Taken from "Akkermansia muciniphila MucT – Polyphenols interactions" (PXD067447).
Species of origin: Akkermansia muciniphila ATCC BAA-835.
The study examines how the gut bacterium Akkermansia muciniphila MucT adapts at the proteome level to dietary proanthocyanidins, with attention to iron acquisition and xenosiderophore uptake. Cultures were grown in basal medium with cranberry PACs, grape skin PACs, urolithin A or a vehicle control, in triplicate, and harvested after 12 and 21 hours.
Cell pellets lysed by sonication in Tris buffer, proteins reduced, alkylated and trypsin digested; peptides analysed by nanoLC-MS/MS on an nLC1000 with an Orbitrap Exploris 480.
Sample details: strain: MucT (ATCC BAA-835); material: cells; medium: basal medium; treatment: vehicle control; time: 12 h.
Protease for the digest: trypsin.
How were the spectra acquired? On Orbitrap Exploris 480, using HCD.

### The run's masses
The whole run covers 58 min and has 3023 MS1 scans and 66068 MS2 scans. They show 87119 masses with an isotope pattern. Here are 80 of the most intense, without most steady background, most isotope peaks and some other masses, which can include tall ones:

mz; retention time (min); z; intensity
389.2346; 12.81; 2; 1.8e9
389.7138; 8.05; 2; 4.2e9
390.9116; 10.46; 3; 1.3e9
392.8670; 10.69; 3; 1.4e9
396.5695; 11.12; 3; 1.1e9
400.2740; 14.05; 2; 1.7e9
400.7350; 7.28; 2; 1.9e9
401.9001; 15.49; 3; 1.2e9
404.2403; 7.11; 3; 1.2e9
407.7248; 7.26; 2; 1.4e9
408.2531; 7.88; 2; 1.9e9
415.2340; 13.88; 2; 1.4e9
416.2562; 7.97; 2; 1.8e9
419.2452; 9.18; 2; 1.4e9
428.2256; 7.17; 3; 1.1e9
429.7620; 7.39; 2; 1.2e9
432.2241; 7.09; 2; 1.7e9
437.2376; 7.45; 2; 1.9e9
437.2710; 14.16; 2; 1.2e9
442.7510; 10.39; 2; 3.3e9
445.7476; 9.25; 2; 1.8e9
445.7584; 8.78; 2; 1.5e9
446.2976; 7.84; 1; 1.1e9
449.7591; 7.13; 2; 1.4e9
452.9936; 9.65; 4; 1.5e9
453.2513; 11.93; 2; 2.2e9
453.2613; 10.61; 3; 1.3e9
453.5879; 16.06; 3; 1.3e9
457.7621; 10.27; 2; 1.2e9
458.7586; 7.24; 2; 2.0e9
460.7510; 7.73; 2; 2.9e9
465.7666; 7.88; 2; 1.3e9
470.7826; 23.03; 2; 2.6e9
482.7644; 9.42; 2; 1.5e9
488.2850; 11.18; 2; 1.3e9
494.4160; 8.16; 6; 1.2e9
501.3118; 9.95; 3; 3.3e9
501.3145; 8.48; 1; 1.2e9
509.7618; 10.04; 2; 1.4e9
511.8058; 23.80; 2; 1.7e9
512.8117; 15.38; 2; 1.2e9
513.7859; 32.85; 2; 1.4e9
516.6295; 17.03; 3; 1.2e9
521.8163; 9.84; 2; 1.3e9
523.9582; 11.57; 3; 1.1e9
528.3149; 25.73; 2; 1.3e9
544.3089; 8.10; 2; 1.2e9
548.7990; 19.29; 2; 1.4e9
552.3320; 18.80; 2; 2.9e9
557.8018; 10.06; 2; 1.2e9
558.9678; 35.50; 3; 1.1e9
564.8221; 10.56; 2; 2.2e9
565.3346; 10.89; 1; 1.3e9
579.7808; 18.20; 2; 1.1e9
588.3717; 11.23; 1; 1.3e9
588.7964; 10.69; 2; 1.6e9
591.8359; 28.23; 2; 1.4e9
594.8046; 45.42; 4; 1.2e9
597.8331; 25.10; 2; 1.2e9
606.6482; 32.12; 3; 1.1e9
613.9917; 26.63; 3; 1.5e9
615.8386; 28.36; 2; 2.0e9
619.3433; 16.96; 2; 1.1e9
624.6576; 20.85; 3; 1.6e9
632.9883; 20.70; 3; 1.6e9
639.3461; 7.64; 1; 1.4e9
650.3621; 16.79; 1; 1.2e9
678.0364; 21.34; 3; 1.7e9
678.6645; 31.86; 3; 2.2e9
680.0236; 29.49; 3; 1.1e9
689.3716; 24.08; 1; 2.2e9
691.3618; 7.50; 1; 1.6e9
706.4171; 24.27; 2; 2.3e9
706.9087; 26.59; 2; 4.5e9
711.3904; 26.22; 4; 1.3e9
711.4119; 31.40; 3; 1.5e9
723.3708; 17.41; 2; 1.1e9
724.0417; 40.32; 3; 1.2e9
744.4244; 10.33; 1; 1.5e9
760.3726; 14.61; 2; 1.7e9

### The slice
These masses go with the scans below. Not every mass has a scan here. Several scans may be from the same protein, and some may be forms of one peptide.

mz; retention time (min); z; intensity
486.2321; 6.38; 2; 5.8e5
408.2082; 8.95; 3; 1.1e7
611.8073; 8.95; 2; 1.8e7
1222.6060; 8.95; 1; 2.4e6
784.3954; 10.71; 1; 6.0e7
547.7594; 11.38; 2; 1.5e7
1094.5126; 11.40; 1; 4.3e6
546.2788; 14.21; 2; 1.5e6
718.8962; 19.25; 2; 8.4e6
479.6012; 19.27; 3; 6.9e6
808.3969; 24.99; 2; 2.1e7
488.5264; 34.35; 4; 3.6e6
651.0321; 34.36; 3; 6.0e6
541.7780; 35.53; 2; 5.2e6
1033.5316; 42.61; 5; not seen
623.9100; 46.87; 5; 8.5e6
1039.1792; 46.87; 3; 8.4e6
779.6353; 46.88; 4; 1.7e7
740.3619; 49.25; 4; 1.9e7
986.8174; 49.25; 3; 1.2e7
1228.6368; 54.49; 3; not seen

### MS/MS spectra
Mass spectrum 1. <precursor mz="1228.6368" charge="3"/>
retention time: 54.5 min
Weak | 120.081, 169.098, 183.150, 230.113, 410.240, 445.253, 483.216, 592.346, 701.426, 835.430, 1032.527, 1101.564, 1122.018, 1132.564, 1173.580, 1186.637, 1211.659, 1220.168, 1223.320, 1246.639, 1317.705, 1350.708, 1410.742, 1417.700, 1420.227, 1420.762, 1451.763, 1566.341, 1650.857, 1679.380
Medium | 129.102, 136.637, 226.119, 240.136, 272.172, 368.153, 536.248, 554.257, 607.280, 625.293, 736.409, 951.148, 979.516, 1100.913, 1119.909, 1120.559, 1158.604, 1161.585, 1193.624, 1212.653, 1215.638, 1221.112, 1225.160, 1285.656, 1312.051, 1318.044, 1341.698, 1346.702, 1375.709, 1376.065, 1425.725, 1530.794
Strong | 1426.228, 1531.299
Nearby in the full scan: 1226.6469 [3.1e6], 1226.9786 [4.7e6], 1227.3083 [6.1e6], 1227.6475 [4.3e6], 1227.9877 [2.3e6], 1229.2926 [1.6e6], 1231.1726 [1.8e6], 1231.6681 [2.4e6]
Best hit: none found

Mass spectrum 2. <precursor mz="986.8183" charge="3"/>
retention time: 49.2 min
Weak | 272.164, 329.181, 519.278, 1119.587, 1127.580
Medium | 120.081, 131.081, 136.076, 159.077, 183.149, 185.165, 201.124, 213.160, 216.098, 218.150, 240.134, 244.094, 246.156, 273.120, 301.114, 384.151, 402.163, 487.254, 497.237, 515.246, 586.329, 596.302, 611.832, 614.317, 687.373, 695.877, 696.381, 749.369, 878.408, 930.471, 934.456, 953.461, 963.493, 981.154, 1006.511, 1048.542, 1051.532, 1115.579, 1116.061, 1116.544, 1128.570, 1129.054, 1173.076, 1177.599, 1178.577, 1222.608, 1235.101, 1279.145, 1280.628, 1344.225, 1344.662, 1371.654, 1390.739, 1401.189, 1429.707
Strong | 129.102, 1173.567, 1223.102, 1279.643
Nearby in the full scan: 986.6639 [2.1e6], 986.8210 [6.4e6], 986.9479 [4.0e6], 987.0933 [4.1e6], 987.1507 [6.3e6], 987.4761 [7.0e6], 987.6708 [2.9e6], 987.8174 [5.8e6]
Best hit: TGGGELVDELESRGYEFLKETETAEKA (90%)
Assignments: 120.081: F immonium, 131.081: a2, 136.076: Y immonium, 159.077: b2, 201.124: y2-NH3, 216.098: b3, 218.150: y2, 244.094: internal-GGE, 273.120: b4, 301.114: internal-GGGE, 329.181: y3-H2O, 384.151: b5-H2O, 402.163: b5, 487.254: a6, 497.237: b6-H2O, 515.246: b6, 519.278: y5, 596.302: b7-H2O, 614.317: b7, 749.369: y7, 878.408: y8, 953.461: b10-H2O, 1006.511: y9, 1119.587: y10, 1222.608: y21^2+, 1279.145: y22^2+

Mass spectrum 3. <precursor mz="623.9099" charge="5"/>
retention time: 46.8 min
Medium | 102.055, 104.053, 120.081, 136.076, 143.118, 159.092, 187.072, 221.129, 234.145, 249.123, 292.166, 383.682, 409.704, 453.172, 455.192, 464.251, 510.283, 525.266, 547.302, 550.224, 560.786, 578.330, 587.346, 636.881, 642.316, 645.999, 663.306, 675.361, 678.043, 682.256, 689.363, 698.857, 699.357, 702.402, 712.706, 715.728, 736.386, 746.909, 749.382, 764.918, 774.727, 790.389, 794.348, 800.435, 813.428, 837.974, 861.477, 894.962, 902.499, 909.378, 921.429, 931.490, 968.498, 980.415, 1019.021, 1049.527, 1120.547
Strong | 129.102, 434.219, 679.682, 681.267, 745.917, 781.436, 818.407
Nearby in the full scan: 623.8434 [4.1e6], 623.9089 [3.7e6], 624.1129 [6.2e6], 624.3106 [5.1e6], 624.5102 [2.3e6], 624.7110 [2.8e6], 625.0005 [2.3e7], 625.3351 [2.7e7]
Best hit: MPHGEELDAVTFYKTLYAKMDQLGMAR (99%)
Assignments: 102.055: E immonium, 104.053: M immonium, 120.081: F immonium, 136.076: Y immonium, 187.072: internal-GE, 221.129: internal-TF-CO, 249.123: internal-TF, 292.166: internal-YK, 434.219: y4, 453.172: internal-HGEE, 455.192: b8^2+, 525.266: y9^2+, 547.302: y5, 550.224: internal-PHGEE, 560.786: y10^2+, 642.316: y11^2+, 645.999: y16^3+, 663.306: internal-PHGEEL, 675.361: y6, 679.682: y17^3+, 681.267: b6, 698.857: y12^2+, 699.357: y12^2+ iso1, 712.706: y18^3+, 736.386: y19^3+, 749.382: y13^2+, 774.727: y20^3+, 790.389: y7, 794.348: b7, 813.428: y14^2+, 894.962: y15^2+, 909.378: b8, 921.429: y8, 968.498: y16^2+, 980.415: b9, 1019.021: y17^2+, 1049.527: y9
Probably co-isolated: KTFSPQEIASMVLAKLKADAESK (4+), giving 234.145: y2, 464.251: b4, 689.363: b6, 818.407: b7, 931.490: b8

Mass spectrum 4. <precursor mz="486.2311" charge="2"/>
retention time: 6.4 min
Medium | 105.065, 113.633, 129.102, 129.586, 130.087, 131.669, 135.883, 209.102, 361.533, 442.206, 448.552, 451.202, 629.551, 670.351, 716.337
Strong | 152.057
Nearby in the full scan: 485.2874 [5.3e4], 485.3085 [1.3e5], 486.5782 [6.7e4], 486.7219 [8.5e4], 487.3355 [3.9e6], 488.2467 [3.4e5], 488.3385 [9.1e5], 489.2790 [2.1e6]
Best hit: no confident match

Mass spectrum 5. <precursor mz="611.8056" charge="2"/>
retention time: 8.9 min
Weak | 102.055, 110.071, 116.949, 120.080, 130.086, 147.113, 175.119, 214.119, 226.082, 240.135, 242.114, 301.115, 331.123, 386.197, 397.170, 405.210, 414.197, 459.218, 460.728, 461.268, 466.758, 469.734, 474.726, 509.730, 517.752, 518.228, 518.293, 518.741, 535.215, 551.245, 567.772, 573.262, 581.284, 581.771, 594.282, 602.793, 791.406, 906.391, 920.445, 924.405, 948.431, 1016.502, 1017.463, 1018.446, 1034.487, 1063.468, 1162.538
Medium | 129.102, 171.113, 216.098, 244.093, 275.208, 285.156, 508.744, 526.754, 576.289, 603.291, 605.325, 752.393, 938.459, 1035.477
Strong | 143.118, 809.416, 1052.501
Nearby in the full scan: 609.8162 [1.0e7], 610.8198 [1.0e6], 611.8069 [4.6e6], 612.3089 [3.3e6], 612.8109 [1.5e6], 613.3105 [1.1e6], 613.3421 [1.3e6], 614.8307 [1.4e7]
Best hit: AVNEGFSGGEKK (99%)
Assignments: 102.055: E immonium, 120.080: F immonium, 129.102: y1-H2O, 130.086: y1-NH3, 143.118: a2, 147.113: y1, 171.113: b2, 214.119: internal-VN, 216.098: internal-NE-CO, 226.082: internal-NE-H2O, 244.093: internal-NE, 275.208: y2, 285.156: b3, 301.115: internal-NEG, 331.123: internal-SGGE, 397.170: b4-NH3, 405.210: y8^2+, 414.197: b4, 460.728: y9-H2O^2+, 461.268: y4, 469.734: y9^2+, 517.752: y10-H2O^2+, 518.293: y5, 526.754: y10^2+, 567.772: y11-NH3^2+, 576.289: y11^2+, 603.291: precursor-NH3^2+, 605.325: y6, 752.393: y7, 791.406: y8-H2O, 809.416: y8, 920.445: y9-H2O, 938.459: y9, 1034.487: y10-H2O, 1035.477: y10-NH3, 1052.501: y10

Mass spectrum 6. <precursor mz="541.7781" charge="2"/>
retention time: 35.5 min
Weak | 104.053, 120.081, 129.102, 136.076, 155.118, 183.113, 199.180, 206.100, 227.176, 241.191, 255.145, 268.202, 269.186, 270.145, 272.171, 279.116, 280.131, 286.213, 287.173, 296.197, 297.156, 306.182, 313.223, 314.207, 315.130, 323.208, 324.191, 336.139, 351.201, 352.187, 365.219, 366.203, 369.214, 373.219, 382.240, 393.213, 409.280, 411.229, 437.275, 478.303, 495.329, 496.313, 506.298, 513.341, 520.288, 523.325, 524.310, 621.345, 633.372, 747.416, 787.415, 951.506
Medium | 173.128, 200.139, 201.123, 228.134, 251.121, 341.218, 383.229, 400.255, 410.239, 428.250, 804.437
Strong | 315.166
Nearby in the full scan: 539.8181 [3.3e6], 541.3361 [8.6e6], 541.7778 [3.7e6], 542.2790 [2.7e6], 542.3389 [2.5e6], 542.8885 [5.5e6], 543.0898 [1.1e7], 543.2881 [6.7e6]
Best hit: MFGNLFTPR (99%)
Assignments: 104.053: M immonium, 120.081: F immonium, 251.121: a2, 255.145: y2-NH3, 272.171: y2, 279.116: b2, 336.139: b3, 373.219: y3, 520.288: y4, 633.372: y5, 747.416: y6, 787.415: y7-NH3, 804.437: y7, 951.506: y8

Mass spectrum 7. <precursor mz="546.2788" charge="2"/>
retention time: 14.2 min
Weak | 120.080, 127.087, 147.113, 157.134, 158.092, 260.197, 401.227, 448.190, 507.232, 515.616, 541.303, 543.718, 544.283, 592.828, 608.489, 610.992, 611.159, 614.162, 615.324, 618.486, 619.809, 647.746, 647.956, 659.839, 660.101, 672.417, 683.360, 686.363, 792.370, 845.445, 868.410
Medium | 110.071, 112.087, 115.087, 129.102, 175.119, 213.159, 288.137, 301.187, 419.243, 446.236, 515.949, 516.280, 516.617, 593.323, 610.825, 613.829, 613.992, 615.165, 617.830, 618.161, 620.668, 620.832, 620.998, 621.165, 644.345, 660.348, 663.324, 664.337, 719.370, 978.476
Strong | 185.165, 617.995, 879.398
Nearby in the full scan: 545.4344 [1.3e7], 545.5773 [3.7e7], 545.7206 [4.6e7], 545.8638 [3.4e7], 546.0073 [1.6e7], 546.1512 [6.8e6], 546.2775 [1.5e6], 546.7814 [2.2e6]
Best hit: IVSEGVNSMR (99%)
Assignments: 112.087: R-NH3 immonium, 158.092: y1-NH3, 175.119: y1, 185.165: a2, 213.159: b2, 507.232: y4, 663.324: y6, 792.370: y7, 879.398: y8, 978.476: y9

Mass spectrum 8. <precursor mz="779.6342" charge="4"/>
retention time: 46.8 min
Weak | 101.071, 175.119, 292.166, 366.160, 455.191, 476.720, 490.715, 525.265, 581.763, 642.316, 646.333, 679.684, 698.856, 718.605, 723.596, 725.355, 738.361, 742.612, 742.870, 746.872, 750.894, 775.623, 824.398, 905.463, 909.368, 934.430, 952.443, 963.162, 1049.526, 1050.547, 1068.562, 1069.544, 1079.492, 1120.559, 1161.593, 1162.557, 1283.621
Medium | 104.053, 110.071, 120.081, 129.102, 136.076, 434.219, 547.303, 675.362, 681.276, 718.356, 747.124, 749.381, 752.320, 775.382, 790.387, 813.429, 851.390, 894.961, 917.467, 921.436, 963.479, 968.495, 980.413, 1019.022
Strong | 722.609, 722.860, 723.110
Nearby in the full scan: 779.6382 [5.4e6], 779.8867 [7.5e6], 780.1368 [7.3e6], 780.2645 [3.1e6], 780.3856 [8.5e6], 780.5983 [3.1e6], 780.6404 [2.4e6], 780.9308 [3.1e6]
The same neutral mass as scan 3, in a different charge state and at about the same time. The peaks in common include scan 3's y11^2+, y12^2+, y13^2+, y14^2+, y15^2+, y16^2+, y17^2+ and y17^3+.
Best hit: MPHGEELDAVTFYKTLYAKMDQLGMAR (99%)
Assignments: 101.071: Q immonium, 104.053: M immonium, 110.071: H immonium, 120.081: F immonium, 136.076: Y immonium, 175.119: y1, 292.166: internal-YK, 366.160: b3, 434.219: y4, 455.191: b8^2+, 490.715: b9^2+, 525.265: y9^2+, 547.303: y5, 581.763: b11-H2O^2+, 642.316: y11^2+, 675.362: y6, 679.684: y17^3+, 681.276: b6, 698.856: y12^2+, 722.609: y25^4+, 722.860: y25^4+ iso1, 723.110: y25^4+ iso2, 746.872: y26^4+, 747.124: y26^4+ iso1, 749.381: y13^2+, 775.382: precursor-NH3^4+, 790.387: y7, 813.429: y14^2+, 851.390: b15-H2O^2+, 894.961: y15^2+, 909.368: b8, 917.467: y24^3+, 921.436: y8, 968.495: y16^2+, 980.413: b9, 1019.022: y17^2+, 1049.526: y9, 1068.562: y18^2+, 1079.492: b10, 1120.559: y10, 1161.593: y20^2+, 1283.621: y11

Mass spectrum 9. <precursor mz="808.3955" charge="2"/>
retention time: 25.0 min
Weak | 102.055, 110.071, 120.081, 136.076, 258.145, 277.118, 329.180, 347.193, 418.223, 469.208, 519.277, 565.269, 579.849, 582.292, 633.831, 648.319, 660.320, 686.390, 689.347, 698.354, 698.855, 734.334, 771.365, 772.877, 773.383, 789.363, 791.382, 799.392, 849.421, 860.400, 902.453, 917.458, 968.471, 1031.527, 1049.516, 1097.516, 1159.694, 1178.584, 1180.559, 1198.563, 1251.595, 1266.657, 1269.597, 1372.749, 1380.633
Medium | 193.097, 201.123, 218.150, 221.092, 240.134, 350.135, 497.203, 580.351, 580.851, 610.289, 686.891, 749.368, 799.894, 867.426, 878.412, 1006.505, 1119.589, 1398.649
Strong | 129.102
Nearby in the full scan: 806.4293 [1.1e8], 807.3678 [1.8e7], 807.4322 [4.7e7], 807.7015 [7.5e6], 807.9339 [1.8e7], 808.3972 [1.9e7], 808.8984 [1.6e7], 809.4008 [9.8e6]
Against scan 2, the neutral mass is about 1342.66 Da lighter. Recurring here: scan 2's y2, y5, y7, y8, y9 and y10.
Best hit: GYEFLKETETAEKA (99%)
Assignments: 102.055: E immonium, 120.081: F immonium, 136.076: Y immonium, 193.097: a2, 201.123: y2-NH3, 218.150: y2, 221.092: b2, 240.134: internal-KE-H2O, 258.145: internal-KE, 277.118: internal-EF, 329.180: y3-H2O, 347.193: y3, 350.135: b3, 469.208: a4, 497.203: b4, 519.277: y5, 582.292: a5, 610.289: b5, 633.831: y11^2+, 648.319: y6, 689.347: y12-H2O^2+, 698.354: y12^2+, 698.855: y12^2+ iso1, 749.368: y7, 771.365: y13-NH3^2+, 799.392: precursor-H2O^2+, 799.894: precursor-H2O^2+ iso1, 849.421: b7-H2O, 860.400: y8-H2O, 867.426: b7, 878.412: y8, 968.471: b8, 1006.505: y9, 1097.516: b9, 1119.589: y10, 1180.559: b10-H2O, 1198.563: b10, 1251.595: b11-H2O, 1266.657: y11, 1269.597: b11, 1380.633: b12-H2O, 1398.649: b12

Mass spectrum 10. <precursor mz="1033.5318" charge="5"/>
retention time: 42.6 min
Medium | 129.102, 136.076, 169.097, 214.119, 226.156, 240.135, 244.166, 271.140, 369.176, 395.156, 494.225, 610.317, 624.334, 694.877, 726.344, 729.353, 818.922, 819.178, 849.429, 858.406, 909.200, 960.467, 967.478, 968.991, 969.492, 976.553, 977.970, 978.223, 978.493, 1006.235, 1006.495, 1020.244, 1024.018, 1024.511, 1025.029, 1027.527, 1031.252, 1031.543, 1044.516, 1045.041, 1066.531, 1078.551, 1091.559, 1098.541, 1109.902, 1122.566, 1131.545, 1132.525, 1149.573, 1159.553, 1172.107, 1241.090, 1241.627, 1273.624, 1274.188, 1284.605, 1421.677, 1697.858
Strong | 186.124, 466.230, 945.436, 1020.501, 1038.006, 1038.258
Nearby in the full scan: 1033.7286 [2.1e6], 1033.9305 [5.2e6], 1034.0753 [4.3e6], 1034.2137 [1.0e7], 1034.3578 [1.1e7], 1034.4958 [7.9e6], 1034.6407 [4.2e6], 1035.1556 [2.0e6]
Best hit: unknown

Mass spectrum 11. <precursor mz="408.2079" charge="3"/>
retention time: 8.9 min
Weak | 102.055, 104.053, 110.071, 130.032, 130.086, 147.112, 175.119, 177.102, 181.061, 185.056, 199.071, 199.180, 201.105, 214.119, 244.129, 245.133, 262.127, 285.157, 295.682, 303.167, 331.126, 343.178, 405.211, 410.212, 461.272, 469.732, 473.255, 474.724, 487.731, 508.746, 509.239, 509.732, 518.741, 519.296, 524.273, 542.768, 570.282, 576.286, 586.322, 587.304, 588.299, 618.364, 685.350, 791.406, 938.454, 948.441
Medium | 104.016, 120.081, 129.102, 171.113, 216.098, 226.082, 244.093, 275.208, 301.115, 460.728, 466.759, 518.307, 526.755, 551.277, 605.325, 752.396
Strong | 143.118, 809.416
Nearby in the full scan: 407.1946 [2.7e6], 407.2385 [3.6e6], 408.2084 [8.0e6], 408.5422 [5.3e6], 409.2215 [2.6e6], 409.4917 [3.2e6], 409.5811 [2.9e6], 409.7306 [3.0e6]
Same neutral mass as scan 5, in a different charge state and at about the same time. The peaks in common include that scan's y6, y7, y8, y8^2+, y9, y9^2+, y10^2+ and y11^2+.
Best hit: AVNEGFSGGEKK (99%)
Assignments: 102.055: E immonium, 120.081: F immonium, 129.102: y1-H2O, 130.086: y1-NH3, 143.118: a2, 147.112: y1, 171.113: b2, 214.119: internal-VN, 216.098: internal-NE-CO, 226.082: internal-NE-H2O, 244.093: internal-NE, 275.208: y2, 285.157: b3, 301.115: internal-NEG, 303.167: y6^2+, 331.126: internal-SGGE, 405.211: y8^2+, 460.728: y9-H2O^2+, 461.272: y4, 469.732: y9^2+, 526.755: y10^2+, 576.286: y11^2+, 588.299: y6-NH3, 605.325: y6, 752.396: y7, 791.406: y8-H2O, 809.416: y8, 938.454: y9

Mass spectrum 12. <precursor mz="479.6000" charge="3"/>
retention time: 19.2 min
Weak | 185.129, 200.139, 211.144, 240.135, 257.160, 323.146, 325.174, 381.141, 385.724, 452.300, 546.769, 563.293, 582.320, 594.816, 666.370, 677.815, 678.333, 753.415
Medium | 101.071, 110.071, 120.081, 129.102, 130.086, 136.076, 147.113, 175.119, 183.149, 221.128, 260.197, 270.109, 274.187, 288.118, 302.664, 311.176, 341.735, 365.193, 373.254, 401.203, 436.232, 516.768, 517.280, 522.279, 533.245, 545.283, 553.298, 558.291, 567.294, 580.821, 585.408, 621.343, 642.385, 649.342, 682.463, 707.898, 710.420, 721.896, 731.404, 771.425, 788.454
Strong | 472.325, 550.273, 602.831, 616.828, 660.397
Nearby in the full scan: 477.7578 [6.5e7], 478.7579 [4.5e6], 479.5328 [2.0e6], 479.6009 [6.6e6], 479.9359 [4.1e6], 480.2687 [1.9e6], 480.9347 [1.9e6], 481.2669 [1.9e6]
Best hit: NLHANVQGTEILK (99%)
Assignments: 101.071: Q immonium, 110.071: H immonium, 129.102: y1-H2O, 130.086: y1-NH3, 147.113: y1, 200.139: a2, 260.197: y2, 270.109: internal-GTE-H2O, 288.118: internal-GTE, 323.146: internal-HAN, 325.174: b6^2+, 365.193: b3, 385.724: y7-H2O^2+, 401.203: internal-GTEI, 436.232: b4, 522.279: a5, 533.245: b5-NH3, 550.273: b5, 621.343: a6, 642.385: y6-H2O, 649.342: b6, 660.397: y6, 771.425: y7-NH3, 788.454: y7
Probably co-isolated: ELGRHRPGETVPLVVVR (4+), giving 175.119: y1, 274.187: y2, 373.254: y3, 472.325: y4, 585.408: y5, 682.463: y6

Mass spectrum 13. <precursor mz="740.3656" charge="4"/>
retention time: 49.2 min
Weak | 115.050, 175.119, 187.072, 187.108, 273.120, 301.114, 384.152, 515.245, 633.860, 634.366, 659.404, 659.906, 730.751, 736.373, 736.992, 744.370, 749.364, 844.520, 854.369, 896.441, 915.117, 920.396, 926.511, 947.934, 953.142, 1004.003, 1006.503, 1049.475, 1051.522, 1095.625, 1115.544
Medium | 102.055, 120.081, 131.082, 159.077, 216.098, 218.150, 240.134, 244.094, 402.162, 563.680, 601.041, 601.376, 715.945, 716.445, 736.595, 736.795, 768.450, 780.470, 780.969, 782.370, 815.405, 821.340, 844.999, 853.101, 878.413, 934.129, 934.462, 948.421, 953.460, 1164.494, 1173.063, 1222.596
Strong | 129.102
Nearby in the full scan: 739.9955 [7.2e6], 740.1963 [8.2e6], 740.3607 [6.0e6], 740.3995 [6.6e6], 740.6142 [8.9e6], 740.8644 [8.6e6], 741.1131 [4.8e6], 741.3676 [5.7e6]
Same neutral mass as scan 2, in a different charge state and at about the same time. The peaks in common include scan 2's b4, b5, b6, y2, y7, y8, y9 and y21^2+.
Best hit: TGGGELVDELESRGYEFLKETETAEKA (99%)
Assignments: 102.055: E immonium, 120.081: F immonium, 131.082: a2, 159.077: b2, 216.098: b3, 218.150: y2, 244.094: internal-GGE, 273.120: b4, 301.114: internal-GGGE, 384.152: b5-H2O, 402.162: b5, 515.245: b6, 749.364: y7, 782.370: b15^2+, 815.405: y21^3+, 853.101: y22^3+, 878.413: y8, 915.117: y24^3+, 934.129: y25^3+, 934.462: y25^3+ iso1, 953.460: b10-H2O, 1006.503: y9, 1115.544: y19^2+, 1173.063: y20^2+, 1222.596: y21^2+

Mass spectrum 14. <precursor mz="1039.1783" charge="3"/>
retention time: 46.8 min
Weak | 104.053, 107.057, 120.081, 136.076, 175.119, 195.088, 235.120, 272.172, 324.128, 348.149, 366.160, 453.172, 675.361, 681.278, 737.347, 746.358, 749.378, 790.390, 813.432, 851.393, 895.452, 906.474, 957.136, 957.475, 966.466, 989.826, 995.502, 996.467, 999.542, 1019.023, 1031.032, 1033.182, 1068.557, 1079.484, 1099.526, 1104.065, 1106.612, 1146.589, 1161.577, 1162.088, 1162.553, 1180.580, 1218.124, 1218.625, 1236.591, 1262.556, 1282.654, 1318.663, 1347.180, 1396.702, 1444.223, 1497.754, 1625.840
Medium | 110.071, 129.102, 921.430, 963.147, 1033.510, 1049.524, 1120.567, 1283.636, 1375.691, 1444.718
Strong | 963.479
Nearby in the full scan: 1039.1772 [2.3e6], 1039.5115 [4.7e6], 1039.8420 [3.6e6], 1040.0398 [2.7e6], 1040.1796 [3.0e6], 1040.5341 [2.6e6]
Same neutral mass as scan 3, in a different charge state and at about the same time. The peaks in common include scan 3's b6, y6, y7, y8, y9, y13^2+, y14^2+ and y17^2+.
Best hit: MPHGEELDAVTFYKTLYAKMDQLGMAR (99%)
Assignments: 104.053: M immonium, 110.071: H immonium, 120.081: F immonium, 136.076: Y immonium, 175.119: y1, 195.088: internal-HG, 235.120: internal-PH, 324.128: internal-HGE, 348.149: b3-H2O, 366.160: b3, 453.172: internal-HGEE, 675.361: y6, 681.278: b6, 749.378: y13^2+, 790.390: y7, 813.432: y14^2+, 851.393: b15-H2O^2+, 921.430: y8, 963.147: y25^3+, 963.479: y25^3+ iso1, 1019.023: y17^2+, 1033.182: precursor-H2O^3+, 1033.510: precursor-NH3^3+, 1049.524: y9, 1068.557: y18^2+, 1079.484: b10, 1104.065: y19^2+, 1120.567: y10, 1161.577: y20^2+, 1162.088: y20^2+ iso1, 1218.124: y21^2+, 1218.625: y21^2+ iso1, 1282.654: y22^2+, 1283.636: y11, 1347.180: y23^2+, 1375.691: y24^2+, 1396.702: y12, 1444.223: y25^2+, 1444.718: y25^2+ iso1, 1497.754: y13, 1625.840: y14

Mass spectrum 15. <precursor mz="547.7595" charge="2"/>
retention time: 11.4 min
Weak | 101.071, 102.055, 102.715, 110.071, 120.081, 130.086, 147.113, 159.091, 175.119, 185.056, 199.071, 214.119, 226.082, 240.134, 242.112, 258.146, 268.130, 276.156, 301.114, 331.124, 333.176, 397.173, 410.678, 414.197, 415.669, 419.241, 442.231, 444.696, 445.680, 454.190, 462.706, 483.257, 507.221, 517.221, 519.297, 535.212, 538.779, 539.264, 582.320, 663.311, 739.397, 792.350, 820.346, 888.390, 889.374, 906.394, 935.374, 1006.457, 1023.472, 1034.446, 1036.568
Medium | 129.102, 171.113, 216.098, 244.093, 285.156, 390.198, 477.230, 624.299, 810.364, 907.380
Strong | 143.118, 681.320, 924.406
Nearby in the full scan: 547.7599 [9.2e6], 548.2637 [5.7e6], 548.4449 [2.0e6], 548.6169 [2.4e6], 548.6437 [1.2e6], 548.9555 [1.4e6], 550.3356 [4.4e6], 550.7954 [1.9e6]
Compared with scan 5, this peptide measures about 128.09 Da lighter. Shared peaks include that scan's b2, b3, b4 and y1. Moved by the same mass: scan 5's y4 to 333.176 (y3 here), y5 to 390.198 (y4 here), y6 to 477.230 (y5 here), y7 to 624.299 (y6 here), y8 to 681.320 (y7 here).
Best hit: AVNEGFSGGEK (99%)
Assignments: 102.055: E immonium, 120.081: F immonium, 129.102: y1-H2O, 130.086: y1-NH3, 143.118: a2, 147.113: y1, 171.113: b2, 214.119: internal-VN, 216.098: internal-NE-CO, 226.082: internal-NE-H2O, 244.093: internal-NE, 258.146: y2-H2O, 268.130: b3-NH3, 276.156: y2, 285.156: b3, 301.114: internal-NEG, 331.124: internal-SGGE, 333.176: y3, 390.198: y4, 397.173: b4-NH3, 414.197: b4, 454.190: b5-NH3, 462.706: y9^2+, 477.230: y5, 624.299: y6, 663.311: y7-H2O, 681.320: y7, 792.350: y8-H2O, 810.364: y8, 906.394: y9-H2O, 907.380: y9-NH3, 924.406: y9, 1006.457: y10-NH3, 1023.472: y10

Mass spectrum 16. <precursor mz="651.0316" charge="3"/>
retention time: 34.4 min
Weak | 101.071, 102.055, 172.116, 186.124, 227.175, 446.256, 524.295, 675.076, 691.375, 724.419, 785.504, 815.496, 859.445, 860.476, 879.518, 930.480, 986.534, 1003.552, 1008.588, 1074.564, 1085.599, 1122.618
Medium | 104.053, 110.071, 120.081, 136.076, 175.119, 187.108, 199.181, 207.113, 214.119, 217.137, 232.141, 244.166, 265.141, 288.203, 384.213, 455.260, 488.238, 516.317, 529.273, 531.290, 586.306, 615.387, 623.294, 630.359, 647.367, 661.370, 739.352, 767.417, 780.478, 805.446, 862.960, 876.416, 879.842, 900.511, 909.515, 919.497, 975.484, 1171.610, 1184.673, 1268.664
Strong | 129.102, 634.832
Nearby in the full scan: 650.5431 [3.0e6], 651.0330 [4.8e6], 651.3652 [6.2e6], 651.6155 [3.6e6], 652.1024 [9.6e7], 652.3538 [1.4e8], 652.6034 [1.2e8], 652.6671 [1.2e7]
Best hit: LLDYIRPDVVHVLADGR (99%)
Assignments: 110.071: H immonium, 136.076: Y immonium, 175.119: y1, 199.181: a2, 227.175: b2, 232.141: y2, 384.213: y7^2+, 531.290: y5, 630.359: y6, 661.370: b11^2+, 767.417: y7, 805.446: y14^2+, 860.476: b15^2+, 862.960: y15^2+, 919.497: y16^2+, 986.534: b8, 1085.599: b9, 1184.673: b10
Probably co-isolated: QLRPLTAEVNVLPPVVHGSAMFAR (4+), giving 780.478: b7, 876.416: y8, 909.515: b8, 975.484: y9, 1008.588: b9, 1171.610: y11, 1268.664: y12

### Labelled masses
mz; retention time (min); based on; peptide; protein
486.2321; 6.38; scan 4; no label; -
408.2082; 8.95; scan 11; AVNEGFSGGEKK; FeS assembly ATPase SufC (B2UNV5)
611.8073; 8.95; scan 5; AVNEGFSGGEKK; FeS assembly ATPase SufC (B2UNV5)
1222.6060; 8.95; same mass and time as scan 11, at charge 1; AVNEGFSGGEKK; FeS assembly ATPase SufC (B2UNV5)
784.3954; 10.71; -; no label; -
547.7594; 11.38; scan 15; AVNEGFSGGEK; FeS assembly ATPase SufC (B2UNV5)
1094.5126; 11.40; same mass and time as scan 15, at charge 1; AVNEGFSGGEK; FeS assembly ATPase SufC (B2UNV5)
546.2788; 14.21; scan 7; IVSEGVNSMR; FeS assembly ATPase SufC (B2UNV5)
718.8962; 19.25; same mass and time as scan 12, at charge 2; NLHANVQGTEILK; FeS assembly ATPase SufC (B2UNV5)
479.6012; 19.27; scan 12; NLHANVQGTEILK; FeS assembly ATPase SufC (B2UNV5)
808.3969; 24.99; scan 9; GYEFLKETETAEKA; FeS assembly ATPase SufC (B2UNV5)
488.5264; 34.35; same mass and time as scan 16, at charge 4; LLDYIRPDVVHVLADGR; FeS assembly ATPase SufC (B2UNV5)
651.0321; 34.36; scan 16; LLDYIRPDVVHVLADGR; FeS assembly ATPase SufC (B2UNV5)
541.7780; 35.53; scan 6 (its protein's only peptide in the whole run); MFGNLFTPR; protein-tyrosine-phosphatase (B2UPB7) (rests on one peptide)
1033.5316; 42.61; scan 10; no label; -
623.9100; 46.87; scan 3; MPHGEELDAVTFYKTLYAKMDQLGMAR; FeS assembly ATPase SufC (B2UNV5)
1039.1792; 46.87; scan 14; MPHGEELDAVTFYKTLYAKMDQLGMAR; FeS assembly ATPase SufC (B2UNV5)
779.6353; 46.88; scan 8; MPHGEELDAVTFYKTLYAKMDQLGMAR; FeS assembly ATPase SufC (B2UNV5)
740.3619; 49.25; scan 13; TGGGELVDELESRGYEFLKETETAEKA; FeS assembly ATPase SufC (B2UNV5)
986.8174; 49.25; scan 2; TGGGELVDELESRGYEFLKETETAEKA; FeS assembly ATPase SufC (B2UNV5)
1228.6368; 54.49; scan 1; no label; -

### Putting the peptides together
- Scans 2, 3, 5, 7, 8, 9, 11, 12, 13, 14, 15 and 16: 8 peptides of FeS assembly ATPase SufC (Amuc_0487, B2UNV5). These scans cover residues 7-19, 108-134, 140-151, 182-191, 206-222 and 226-252 of its 252 residues.